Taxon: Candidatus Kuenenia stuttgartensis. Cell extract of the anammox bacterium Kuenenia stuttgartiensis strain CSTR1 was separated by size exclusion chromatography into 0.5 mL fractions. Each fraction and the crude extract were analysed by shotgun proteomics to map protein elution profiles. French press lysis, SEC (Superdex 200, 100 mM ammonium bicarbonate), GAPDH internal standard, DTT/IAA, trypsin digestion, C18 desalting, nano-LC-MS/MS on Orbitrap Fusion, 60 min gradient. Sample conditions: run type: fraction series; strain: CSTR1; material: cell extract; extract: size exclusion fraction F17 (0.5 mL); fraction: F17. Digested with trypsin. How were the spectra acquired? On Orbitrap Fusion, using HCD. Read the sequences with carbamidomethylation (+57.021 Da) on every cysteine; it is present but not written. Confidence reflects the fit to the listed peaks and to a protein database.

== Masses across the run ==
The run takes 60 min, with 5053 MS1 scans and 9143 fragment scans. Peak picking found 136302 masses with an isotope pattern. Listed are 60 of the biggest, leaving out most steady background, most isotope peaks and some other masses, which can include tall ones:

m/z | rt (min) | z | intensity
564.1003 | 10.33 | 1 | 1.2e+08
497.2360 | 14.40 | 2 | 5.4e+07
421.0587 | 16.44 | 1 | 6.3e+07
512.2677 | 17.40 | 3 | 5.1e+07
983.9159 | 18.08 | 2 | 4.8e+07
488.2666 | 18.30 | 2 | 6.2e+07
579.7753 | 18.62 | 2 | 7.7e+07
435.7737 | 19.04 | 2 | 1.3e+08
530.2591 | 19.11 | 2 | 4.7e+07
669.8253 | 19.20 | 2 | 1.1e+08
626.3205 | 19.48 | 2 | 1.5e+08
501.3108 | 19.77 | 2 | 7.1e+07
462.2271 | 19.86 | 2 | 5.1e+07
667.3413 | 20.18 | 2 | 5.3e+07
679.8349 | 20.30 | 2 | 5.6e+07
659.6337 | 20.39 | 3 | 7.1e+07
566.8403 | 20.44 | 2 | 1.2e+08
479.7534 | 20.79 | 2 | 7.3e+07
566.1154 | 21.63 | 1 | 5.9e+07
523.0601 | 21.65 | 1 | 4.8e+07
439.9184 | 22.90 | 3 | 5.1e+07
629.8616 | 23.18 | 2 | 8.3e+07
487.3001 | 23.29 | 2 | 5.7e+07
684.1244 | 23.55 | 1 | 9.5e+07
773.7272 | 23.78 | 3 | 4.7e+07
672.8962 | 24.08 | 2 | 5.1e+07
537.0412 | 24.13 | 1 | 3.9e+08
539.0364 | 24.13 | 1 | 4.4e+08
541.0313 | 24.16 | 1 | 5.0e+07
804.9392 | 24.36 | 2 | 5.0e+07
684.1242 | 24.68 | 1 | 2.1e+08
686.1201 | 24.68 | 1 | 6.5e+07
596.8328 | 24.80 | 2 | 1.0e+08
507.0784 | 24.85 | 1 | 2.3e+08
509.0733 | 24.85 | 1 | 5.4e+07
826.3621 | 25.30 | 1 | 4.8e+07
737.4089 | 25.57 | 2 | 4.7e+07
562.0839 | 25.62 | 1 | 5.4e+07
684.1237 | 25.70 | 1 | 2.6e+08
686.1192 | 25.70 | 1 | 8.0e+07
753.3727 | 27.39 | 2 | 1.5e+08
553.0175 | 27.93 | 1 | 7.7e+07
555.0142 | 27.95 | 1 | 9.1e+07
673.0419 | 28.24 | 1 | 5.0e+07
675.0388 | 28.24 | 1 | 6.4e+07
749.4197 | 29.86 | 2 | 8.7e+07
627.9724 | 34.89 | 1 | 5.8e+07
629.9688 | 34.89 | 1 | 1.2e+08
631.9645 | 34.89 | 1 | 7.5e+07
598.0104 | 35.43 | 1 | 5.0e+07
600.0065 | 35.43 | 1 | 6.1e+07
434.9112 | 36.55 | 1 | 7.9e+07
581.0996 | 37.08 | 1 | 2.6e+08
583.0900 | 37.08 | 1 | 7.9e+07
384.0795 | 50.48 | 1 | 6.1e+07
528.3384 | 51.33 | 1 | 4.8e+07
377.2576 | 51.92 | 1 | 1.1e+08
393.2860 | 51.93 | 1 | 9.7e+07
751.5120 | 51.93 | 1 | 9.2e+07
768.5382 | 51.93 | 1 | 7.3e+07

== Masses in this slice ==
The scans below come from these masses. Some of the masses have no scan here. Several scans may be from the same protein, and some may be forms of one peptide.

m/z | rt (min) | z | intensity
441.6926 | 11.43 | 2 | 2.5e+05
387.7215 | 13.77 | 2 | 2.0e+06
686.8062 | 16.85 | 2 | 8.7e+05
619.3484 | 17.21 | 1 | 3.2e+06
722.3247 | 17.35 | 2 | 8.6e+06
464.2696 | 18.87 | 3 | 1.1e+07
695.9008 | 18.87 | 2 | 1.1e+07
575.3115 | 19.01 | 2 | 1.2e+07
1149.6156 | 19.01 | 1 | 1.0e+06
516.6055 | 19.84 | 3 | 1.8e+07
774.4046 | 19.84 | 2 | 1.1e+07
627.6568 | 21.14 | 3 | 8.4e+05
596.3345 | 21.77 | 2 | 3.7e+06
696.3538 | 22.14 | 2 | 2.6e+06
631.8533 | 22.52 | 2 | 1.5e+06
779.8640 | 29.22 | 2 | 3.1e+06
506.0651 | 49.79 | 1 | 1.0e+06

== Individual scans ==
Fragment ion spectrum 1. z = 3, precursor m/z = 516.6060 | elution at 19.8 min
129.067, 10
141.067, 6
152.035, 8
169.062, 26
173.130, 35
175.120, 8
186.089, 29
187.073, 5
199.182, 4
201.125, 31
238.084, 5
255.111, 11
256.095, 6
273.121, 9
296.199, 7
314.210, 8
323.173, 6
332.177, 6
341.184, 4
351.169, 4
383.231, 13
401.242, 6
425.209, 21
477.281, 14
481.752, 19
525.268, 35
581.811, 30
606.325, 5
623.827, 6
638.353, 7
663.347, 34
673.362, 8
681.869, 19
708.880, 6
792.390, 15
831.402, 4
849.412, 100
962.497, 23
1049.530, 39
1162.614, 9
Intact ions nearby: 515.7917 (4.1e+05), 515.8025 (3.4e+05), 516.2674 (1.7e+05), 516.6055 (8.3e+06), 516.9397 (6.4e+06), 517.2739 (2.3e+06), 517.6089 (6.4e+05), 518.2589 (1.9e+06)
Peptide candidates:
1. GQSLLSIGEGESSKR, high, 99%
Protein: TldE/PmbA protein, part of proposed TldE/TldD proteolytic complex (KsCSTR_33570, Q1Q4D3, Kuenenia stuttgartiensis)
Fragment matches: {"b_2-17": 169.062, "SL-28 internal": 173.130, "y_1": 175.120, "b_2": 186.089, "GE internal": 187.073, "SL internal": 201.125, "b_3-18": 255.111, "b_3-17": 256.095, "b_3": 273.121, "SLL-18 internal": 296.199, "SLL internal": 314.210, "y_6-18^2+": 323.173, "y_6^2+": 332.177, "SLLS internal": 401.242, "y_8^2+": 425.209, "y_4": 477.281, "y_9^2+": 481.752, "y_10^2+": 525.268, "y_11^2+": 581.811, "y_5": 606.325, "y_12^2+": 638.353, "y_6": 663.347, "y_13-17^2+": 673.362, "y_13^2+": 681.869, "y_7": 792.390, "y_8-18": 831.402, "y_8": 849.412, "y_9": 962.497, "y_10": 1049.530, "y_11": 1162.614}

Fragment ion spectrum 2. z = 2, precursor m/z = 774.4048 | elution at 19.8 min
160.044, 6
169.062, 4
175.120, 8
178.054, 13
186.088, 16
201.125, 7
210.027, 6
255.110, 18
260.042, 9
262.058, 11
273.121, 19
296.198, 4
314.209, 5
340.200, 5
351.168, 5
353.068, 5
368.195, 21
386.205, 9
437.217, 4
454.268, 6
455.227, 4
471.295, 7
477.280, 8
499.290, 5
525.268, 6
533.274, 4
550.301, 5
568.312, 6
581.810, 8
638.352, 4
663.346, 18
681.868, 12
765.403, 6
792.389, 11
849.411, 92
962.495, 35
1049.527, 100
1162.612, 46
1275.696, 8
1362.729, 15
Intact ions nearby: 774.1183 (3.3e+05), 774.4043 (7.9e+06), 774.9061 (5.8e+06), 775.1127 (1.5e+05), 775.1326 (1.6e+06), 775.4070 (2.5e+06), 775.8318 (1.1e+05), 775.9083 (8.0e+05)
The same neutral mass as scan 1, in a different charge state and at about the same time. Shared peaks include scan 1's y_8, y_9, y_10, y_10^2+, y_11, y_11^2+, y_12^2+ and y_13^2+.
Peptide candidates:
1. GQSLLSIGEGESSKR, high, 99%
Protein: TldE/PmbA protein, part of proposed TldE/TldD proteolytic complex (KsCSTR_33570, Q1Q4D3, Kuenenia stuttgartiensis)
Fragment matches: {"b_2-17": 169.062, "y_1": 175.120, "b_2": 186.088, "SL internal": 201.125, "b_3-18": 255.110, "b_3": 273.121, "SLL-18 internal": 296.198, "SLL internal": 314.209, "b_4-18": 368.195, "b_4": 386.205, "a_5": 471.295, "y_4": 477.280, "b_5": 499.290, "y_10^2+": 525.268, "b_6-18": 568.312, "y_11^2+": 581.810, "y_12^2+": 638.352, "y_6": 663.346, "y_13^2+": 681.868, "parent-18^2+": 765.403, "y_7": 792.389, "y_8": 849.411, "y_9": 962.495, "y_10": 1049.527, "y_11": 1162.612, "y_12": 1275.696, "y_13": 1362.729}

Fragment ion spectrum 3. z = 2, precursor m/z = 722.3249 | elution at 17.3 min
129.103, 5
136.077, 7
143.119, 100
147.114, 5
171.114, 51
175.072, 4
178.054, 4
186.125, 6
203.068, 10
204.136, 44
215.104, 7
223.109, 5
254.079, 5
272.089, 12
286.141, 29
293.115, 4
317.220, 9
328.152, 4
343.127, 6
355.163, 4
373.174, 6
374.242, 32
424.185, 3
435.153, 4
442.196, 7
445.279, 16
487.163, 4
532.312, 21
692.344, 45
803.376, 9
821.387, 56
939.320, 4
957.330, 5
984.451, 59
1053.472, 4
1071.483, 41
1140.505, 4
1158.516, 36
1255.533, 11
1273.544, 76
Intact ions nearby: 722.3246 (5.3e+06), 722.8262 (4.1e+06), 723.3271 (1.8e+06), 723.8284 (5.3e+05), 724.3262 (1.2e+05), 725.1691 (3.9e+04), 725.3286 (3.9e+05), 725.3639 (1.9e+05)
Peptide candidates:
1. AVDSSYECSAGIGK, high, 99%
Protein: TldE/PmbA protein, part of proposed TldE/TldD proteolytic complex (KsCSTR_33570, Q1Q4D3, Kuenenia stuttgartiensis)
Fragment matches: {"y_1-18": 129.103, "Imm-Y": 136.077, "a_2": 143.119, "y_1": 147.114, "b_2": 171.114, "SS internal": 175.072, "y_2-18": 186.125, "DS internal": 203.068, "y_2": 204.136, "VD internal": 215.104, "b_3": 286.141, "YE internal": 293.115, "y_3": 317.220, "b_4-18": 355.163, "b_4": 373.174, "y_4": 374.242, "b_5-18": 442.196, "y_5": 445.279, "y_6": 532.312, "y_7": 692.344, "y_8-18": 803.376, "y_8": 821.387, "y_9": 984.451, "y_10-18": 1053.472, "y_10": 1071.483, "y_11-18": 1140.505, "y_11": 1158.516, "y_12-18": 1255.533, "y_12": 1273.544}

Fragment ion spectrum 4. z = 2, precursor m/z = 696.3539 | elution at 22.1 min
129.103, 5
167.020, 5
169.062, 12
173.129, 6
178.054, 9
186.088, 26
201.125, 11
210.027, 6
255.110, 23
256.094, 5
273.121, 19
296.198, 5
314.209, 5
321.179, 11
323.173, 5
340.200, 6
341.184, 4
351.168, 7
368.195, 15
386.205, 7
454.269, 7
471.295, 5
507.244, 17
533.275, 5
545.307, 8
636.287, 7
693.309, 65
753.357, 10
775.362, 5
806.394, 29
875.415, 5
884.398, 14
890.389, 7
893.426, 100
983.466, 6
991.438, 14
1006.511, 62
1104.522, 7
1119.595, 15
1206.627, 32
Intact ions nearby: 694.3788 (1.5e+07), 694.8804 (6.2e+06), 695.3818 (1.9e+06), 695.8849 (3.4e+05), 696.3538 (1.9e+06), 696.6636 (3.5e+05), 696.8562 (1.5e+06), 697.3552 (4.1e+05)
Compared with scan 2, this peptide measures about 156.10 Da lighter. Shared peaks include scan 2's b_2, b_3 and b_4. Moved by the same mass: that scan's y_4 to 321.179 (y_3 here), y_6 to 507.244 (y_5 here), y_7 to 636.287 (y_6 here), y_8 to 693.309 (y_7 here), y_9 to 806.394 (y_8 here).
Peptide candidates:
1. GQSLLSIGEGESSK, high, 99%
Protein: TldE/PmbA protein, part of proposed TldE/TldD proteolytic complex (KsCSTR_33570, Q1Q4D3, Kuenenia stuttgartiensis)
Fragment matches: {"y_1-18": 129.103, "b_2-17": 169.062, "SL-28 internal": 173.129, "b_2": 186.088, "SL internal": 201.125, "b_3-18": 255.110, "b_3-17": 256.094, "b_3": 273.121, "SLL-18 internal": 296.198, "SLL internal": 314.209, "y_3": 321.179, "b_4-18": 368.195, "b_4": 386.205, "y_5": 507.244, "y_6": 636.287, "y_7": 693.309, "y_8": 806.394, "y_9-18": 875.415, "y_9": 893.426, "y_10": 1006.511, "y_11": 1119.595, "y_12": 1206.627}

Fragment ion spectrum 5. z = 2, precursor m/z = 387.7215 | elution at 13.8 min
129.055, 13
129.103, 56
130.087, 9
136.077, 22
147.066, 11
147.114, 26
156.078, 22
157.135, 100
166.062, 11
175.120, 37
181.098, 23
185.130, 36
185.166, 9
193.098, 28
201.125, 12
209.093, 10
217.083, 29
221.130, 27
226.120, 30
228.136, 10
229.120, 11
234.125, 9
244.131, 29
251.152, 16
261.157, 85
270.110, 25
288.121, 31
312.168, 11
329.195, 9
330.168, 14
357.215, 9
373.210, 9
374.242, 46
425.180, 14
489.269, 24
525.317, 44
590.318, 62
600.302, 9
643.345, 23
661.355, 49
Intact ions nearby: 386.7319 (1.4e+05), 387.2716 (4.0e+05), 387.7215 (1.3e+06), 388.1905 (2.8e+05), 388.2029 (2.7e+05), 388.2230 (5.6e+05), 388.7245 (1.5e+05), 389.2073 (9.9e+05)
Peptide candidates:
1. LATDLNK, high, 99%
Protein: TldE/PmbA protein, part of proposed TldE/TldD proteolytic complex (KsCSTR_33570, Q1Q4D3, Kuenenia stuttgartiensis)
Fragment matches: {"y_1-18": 129.103, "y_1-17": 130.087, "y_1": 147.114, "a_2": 157.135, "b_2": 185.130, "DL-28 internal": 201.125, "TD internal": 217.083, "LN internal": 228.136, "DL internal": 229.120, "y_2-17": 244.131, "y_2": 261.157, "ATD-18 internal": 270.110, "ATD internal": 288.121, "TDL internal": 330.168, "y_3-17": 357.215, "y_3": 374.242, "y_4": 489.269, "y_5": 590.318, "y_6-18": 643.345, "y_6": 661.355}

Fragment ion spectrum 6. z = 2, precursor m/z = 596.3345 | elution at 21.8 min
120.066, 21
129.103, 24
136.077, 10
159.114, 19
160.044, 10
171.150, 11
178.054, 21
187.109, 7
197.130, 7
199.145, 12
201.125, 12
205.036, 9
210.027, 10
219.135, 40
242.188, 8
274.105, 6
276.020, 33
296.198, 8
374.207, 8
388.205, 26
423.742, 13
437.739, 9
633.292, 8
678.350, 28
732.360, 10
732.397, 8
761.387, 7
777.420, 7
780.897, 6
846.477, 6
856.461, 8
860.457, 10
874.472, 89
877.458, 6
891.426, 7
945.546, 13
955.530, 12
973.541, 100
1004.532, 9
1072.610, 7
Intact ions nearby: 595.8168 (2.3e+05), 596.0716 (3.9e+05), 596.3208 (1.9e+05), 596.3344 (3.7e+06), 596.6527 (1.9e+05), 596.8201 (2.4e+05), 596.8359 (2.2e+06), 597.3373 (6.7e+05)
Peptide candidates:
1. LKTGDYPVVVT, high, 99%
Protein: TldE/PmbA protein, part of proposed TldE/TldD proteolytic complex (KsCSTR_33570, Q1Q4D3, Kuenenia stuttgartiensis)
Fragment matches: {"y_1": 120.066, "Imm-Y": 136.077, "VV-28 internal": 171.150, "PV internal": 197.130, "VV internal": 199.145, "y_2-18": 201.125, "y_2": 219.135, "b_2": 242.188, "TGD internal": 274.105, "PVV internal": 296.198, "b_7^2+": 388.205, "b_8^2+": 437.739, "b_6": 678.350, "a_8": 846.477, "b_8-18": 856.461, "b_8": 874.472, "a_9": 945.546, "b_9-18": 955.530, "b_9": 973.541, "b_10": 1072.610}

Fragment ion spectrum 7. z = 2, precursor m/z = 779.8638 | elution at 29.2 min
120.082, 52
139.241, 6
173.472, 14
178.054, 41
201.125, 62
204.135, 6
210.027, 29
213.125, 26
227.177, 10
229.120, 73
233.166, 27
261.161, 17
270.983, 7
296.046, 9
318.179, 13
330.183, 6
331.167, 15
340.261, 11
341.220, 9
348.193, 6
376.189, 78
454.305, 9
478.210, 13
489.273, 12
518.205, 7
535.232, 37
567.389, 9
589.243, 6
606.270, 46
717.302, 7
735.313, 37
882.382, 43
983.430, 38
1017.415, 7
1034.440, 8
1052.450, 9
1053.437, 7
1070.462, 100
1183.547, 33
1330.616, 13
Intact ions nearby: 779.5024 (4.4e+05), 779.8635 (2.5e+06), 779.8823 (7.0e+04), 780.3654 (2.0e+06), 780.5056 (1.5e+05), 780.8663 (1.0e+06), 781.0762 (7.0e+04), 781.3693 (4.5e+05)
Peptide candidates:
1. DIFLSTFEAGCNGK, high, 99%
Protein: TldE/PmbA protein, part of proposed TldE/TldD proteolytic complex (KsCSTR_33570, Q1Q4D3, Kuenenia stuttgartiensis)
Fragment matches: {"Imm-F": 120.082, "a_2": 201.125, "y_2": 204.135, "b_2": 229.120, "IF-28 internal": 233.166, "IF internal": 261.161, "y_3": 318.179, "a_3": 348.193, "b_3": 376.189, "y_4": 478.210, "b_4": 489.273, "y_5-17": 518.205, "y_5": 535.232, "y_6-17": 589.243, "y_6": 606.270, "y_7-18": 717.302, "y_7": 735.313, "y_8": 882.382, "y_9": 983.430, "y_10-18": 1052.450, "y_10-17": 1053.437, "y_10": 1070.462, "y_11": 1183.547, "y_12": 1330.616}

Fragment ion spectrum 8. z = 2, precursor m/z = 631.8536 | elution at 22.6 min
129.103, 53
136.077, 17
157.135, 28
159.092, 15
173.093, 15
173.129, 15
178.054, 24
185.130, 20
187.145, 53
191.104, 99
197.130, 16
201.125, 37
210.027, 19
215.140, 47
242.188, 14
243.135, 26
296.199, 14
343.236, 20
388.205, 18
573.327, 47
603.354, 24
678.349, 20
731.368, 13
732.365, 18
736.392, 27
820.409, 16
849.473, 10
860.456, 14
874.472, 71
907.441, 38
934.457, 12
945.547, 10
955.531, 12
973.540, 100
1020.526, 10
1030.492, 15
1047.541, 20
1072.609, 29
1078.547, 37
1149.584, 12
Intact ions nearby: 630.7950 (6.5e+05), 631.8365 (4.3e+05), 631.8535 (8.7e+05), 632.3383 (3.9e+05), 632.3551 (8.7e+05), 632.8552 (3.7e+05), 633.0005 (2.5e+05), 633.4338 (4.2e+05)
Compared with scan 6, the neutral mass is about 71.04 Da heavier. Recurring here: scan 6's b_2, b_6, b_7^2+, b_8, b_9 and b_10. Moved by the same mass: scan 6's y_1 to 191.104 (y_2 here).
Peptide candidates:
1. LKTGDYPVVVTA, high, 99%
Protein: TldE/PmbA protein, part of proposed TldE/TldD proteolytic complex (KsCSTR_33570, Q1Q4D3, Kuenenia stuttgartiensis)
Fragment matches: {"Imm-Y": 136.077, "y_2-18": 173.093, "y_2": 191.104, "b_2": 242.188, "PVV internal": 296.199, "b_3": 343.236, "b_7^2+": 388.205, "b_6": 678.349, "b_8": 874.472, "a_9": 945.547, "b_9-18": 955.531, "b_9": 973.540, "b_10": 1072.609}

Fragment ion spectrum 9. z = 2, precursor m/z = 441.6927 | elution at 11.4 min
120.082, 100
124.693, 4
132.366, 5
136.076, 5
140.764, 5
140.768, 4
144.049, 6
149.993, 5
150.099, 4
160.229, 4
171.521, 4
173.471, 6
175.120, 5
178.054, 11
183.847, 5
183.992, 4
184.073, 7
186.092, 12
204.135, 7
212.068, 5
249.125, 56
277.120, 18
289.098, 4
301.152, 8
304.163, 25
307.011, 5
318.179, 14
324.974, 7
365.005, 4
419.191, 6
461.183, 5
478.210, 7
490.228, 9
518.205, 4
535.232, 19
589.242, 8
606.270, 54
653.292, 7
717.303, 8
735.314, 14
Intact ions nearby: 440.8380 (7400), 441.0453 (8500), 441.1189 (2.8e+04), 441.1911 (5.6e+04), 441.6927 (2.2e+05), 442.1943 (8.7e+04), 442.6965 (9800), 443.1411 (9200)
Against scan 7, this peptide measures about 676.34 Da lighter. Recurring here: that scan's y_2, y_3, y_4, y_5, y_6 and y_7.
Peptide candidates:
1. FEAGCNGK, high, 99%
Protein: TldE/PmbA protein, part of proposed TldE/TldD proteolytic complex (KsCSTR_33570, Q1Q4D3, Kuenenia stuttgartiensis)
Fragment matches: {"Imm-F": 120.082, "y_2": 204.135, "a_2": 249.125, "b_2": 277.120, "AGC internal": 289.098, "y_3-17": 301.152, "y_3": 318.179, "y_4-17": 461.183, "y_4": 478.210, "y_5-17": 518.205, "y_5": 535.232, "y_6-17": 589.242, "y_6": 606.270, "y_7-18": 717.303, "y_7": 735.314}

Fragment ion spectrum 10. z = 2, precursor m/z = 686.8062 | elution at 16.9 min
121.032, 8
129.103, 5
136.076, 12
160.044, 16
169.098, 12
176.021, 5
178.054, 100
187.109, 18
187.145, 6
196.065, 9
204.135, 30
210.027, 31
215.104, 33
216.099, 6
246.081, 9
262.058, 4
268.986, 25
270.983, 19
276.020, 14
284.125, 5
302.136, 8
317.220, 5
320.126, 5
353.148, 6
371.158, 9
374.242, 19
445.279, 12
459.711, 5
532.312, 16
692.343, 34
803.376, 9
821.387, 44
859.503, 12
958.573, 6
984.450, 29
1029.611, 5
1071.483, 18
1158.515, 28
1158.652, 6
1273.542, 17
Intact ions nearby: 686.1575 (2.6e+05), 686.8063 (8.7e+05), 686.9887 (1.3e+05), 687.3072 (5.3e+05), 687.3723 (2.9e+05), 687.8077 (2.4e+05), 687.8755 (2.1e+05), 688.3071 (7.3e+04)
Relative to scan 3, this peptide measures about 71.04 Da lighter. Shared peaks include scan 3's y_5, y_6, y_7, y_8, y_9, y_10, y_11 and y_12. Moved by the same mass: scan 3's b_3 to 215.104 (b_2 here), b_4 to 302.136 (b_3 here).
Peptide candidates:
1. VDSSYECSAGIGK, high, 99%
Protein: TldE/PmbA protein, part of proposed TldE/TldD proteolytic complex (KsCSTR_33570, Q1Q4D3, Kuenenia stuttgartiensis)
Fragment matches: {"y_1-18": 129.103, "Imm-Y": 136.076, "a_2": 187.109, "y_2": 204.135, "b_2": 215.104, "SAG internal": 216.099, "b_3-18": 284.125, "b_3": 302.136, "y_3": 317.220, "b_4-18": 371.158, "y_4": 374.242, "y_5": 445.279, "y_6": 532.312, "y_7": 692.343, "y_8-18": 803.376, "y_8": 821.387, "y_9": 984.450, "y_10": 1071.483, "y_11": 1158.515, "y_12": 1273.542}

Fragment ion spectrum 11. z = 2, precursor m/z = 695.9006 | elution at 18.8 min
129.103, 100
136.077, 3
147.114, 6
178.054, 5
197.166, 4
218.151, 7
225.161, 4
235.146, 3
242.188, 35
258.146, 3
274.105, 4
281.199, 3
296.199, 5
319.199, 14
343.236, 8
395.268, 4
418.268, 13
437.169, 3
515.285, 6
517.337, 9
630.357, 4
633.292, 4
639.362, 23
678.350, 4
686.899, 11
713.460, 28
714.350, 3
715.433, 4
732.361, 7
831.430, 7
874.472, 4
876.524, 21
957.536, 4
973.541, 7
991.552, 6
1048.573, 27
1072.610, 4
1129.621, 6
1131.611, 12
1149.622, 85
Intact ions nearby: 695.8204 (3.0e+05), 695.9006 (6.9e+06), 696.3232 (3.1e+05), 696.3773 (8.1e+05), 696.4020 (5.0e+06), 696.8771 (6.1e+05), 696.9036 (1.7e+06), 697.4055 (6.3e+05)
Against scan 8, the neutral mass is about 128.09 Da heavier. Recurring here: scan 8's b_2, b_3, b_6, b_8, b_9 and b_10. Moved by the same mass: that scan's y_2 to 319.199 (y_3 here).
Peptide candidates:
1. LKTGDYPVVVTAK, high, 99%
Protein: TldE/PmbA protein, part of proposed TldE/TldD proteolytic complex (KsCSTR_33570, Q1Q4D3, Kuenenia stuttgartiensis)
Fragment matches: {"y_1-18": 129.103, "Imm-Y": 136.077, "y_1": 147.114, "y_2": 218.151, "b_2-17": 225.161, "b_2": 242.188, "TGD internal": 274.105, "PVV internal": 296.199, "y_3": 319.199, "b_3": 343.236, "PVVV internal": 395.268, "y_4": 418.268, "TGDY internal": 437.169, "b_5": 515.285, "y_5": 517.337, "y_12-18^2+": 630.357, "y_12^2+": 639.362, "b_6": 678.350, "parent-18^2+": 686.899, "y_7": 713.460, "b_8": 874.472, "y_8": 876.524, "b_9": 973.541, "y_9": 991.552, "y_10": 1048.573, "b_10": 1072.610, "y_11-18": 1131.611, "y_11": 1149.622}

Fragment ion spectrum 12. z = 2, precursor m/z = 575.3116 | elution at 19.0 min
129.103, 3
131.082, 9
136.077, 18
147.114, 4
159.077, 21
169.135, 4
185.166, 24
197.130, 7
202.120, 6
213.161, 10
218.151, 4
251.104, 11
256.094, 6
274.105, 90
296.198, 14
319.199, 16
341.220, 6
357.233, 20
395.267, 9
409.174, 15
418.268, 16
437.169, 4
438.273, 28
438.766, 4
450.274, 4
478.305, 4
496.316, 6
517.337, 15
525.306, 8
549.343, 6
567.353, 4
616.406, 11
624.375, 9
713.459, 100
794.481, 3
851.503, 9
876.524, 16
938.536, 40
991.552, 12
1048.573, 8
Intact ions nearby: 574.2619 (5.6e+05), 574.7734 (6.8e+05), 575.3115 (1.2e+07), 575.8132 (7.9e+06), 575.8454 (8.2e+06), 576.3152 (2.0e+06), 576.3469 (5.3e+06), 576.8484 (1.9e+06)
Relative to scan 11, the neutral mass is about 241.18 Da lighter. Shared peaks include scan 11's y_2, y_3, y_4, y_5, y_7, y_8, y_9 and y_10. Shifted by that mass: scan 11's b_5 to 274.105 (b_3 here), b_6 to 437.169 (b_4 here).
Peptide candidates:
1. TGDYPVVVTAK, high, 99%
Protein: TldE/PmbA protein, part of proposed TldE/TldD proteolytic complex (KsCSTR_33570, Q1Q4D3, Kuenenia stuttgartiensis)
Fragment matches: {"y_1-18": 129.103, "a_2": 131.082, "Imm-Y": 136.077, "y_1": 147.114, "b_2": 159.077, "PV-28 internal": 169.135, "PV internal": 197.130, "y_2": 218.151, "b_3-18": 256.094, "b_3": 274.105, "PVV internal": 296.198, "y_3": 319.199, "y_7^2+": 357.233, "PVVV internal": 395.267, "a_4": 409.174, "y_4": 418.268, "b_4": 437.169, "y_8^2+": 438.766, "PVVVT internal": 496.316, "y_5": 517.337, "PVVVTA internal": 567.353, "y_6": 616.406, "y_7": 713.459, "y_8": 876.524, "y_9": 991.552, "y_10": 1048.573}
Likely co-fragmented peptide: VLSGGIVSPPPK, charge 2, m/z 575.85; its peaks: b_2 213.161, y_3 341.220, y_4 438.273, y_5 525.306, y_6 624.375, y_8 794.481, y_9 851.503, y_10 938.536

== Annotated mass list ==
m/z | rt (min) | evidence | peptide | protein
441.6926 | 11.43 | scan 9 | FEAGCNGK | TldE/PmbA protein, part of proposed TldE/TldD proteolytic complex (Q1Q4D3)
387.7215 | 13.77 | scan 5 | LATDLNK | TldE/PmbA protein, part of proposed TldE/TldD proteolytic complex (Q1Q4D3)
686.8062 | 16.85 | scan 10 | VDSSYECSAGIGK | TldE/PmbA protein, part of proposed TldE/TldD proteolytic complex (Q1Q4D3)
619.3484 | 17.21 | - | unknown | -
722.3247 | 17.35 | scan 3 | AVDSSYECSAGIGK | TldE/PmbA protein, part of proposed TldE/TldD proteolytic complex (Q1Q4D3)
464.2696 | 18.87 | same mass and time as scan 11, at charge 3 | LKTGDYPVVVTAK | TldE/PmbA protein, part of proposed TldE/TldD proteolytic complex (Q1Q4D3)
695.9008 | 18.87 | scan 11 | LKTGDYPVVVTAK | TldE/PmbA protein, part of proposed TldE/TldD proteolytic complex (Q1Q4D3)
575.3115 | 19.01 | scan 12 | TGDYPVVVTAK | TldE/PmbA protein, part of proposed TldE/TldD proteolytic complex (Q1Q4D3)
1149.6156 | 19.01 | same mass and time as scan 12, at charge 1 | TGDYPVVVTAK | TldE/PmbA protein, part of proposed TldE/TldD proteolytic complex (Q1Q4D3)
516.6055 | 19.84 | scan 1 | GQSLLSIGEGESSKR | TldE/PmbA protein, part of proposed TldE/TldD proteolytic complex (Q1Q4D3)
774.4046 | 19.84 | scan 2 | GQSLLSIGEGESSKR | TldE/PmbA protein, part of proposed TldE/TldD proteolytic complex (Q1Q4D3)
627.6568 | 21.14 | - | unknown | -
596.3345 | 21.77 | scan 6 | LKTGDYPVVVT | TldE/PmbA protein, part of proposed TldE/TldD proteolytic complex (Q1Q4D3)
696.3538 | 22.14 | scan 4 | GQSLLSIGEGESSK | TldE/PmbA protein, part of proposed TldE/TldD proteolytic complex (Q1Q4D3)
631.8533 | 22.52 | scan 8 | LKTGDYPVVVTA | TldE/PmbA protein, part of proposed TldE/TldD proteolytic complex (Q1Q4D3)
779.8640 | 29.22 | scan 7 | DIFLSTFEAGCNGK | TldE/PmbA protein, part of proposed TldE/TldD proteolytic complex (Q1Q4D3)
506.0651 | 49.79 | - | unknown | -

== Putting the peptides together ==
- Scans 1, 2, 3, 4, 5, 6, 7, 8, 9, 10, 11 and 12: 11 peptides of TldE/PmbA protein, part of proposed TldE/TldD proteolytic complex (KsCSTR_33570, Q1Q4D3, Kuenenia stuttgartiensis). These scans cover residues 128-141, 174-195, 213-225 and 228-241 of its 437 residues.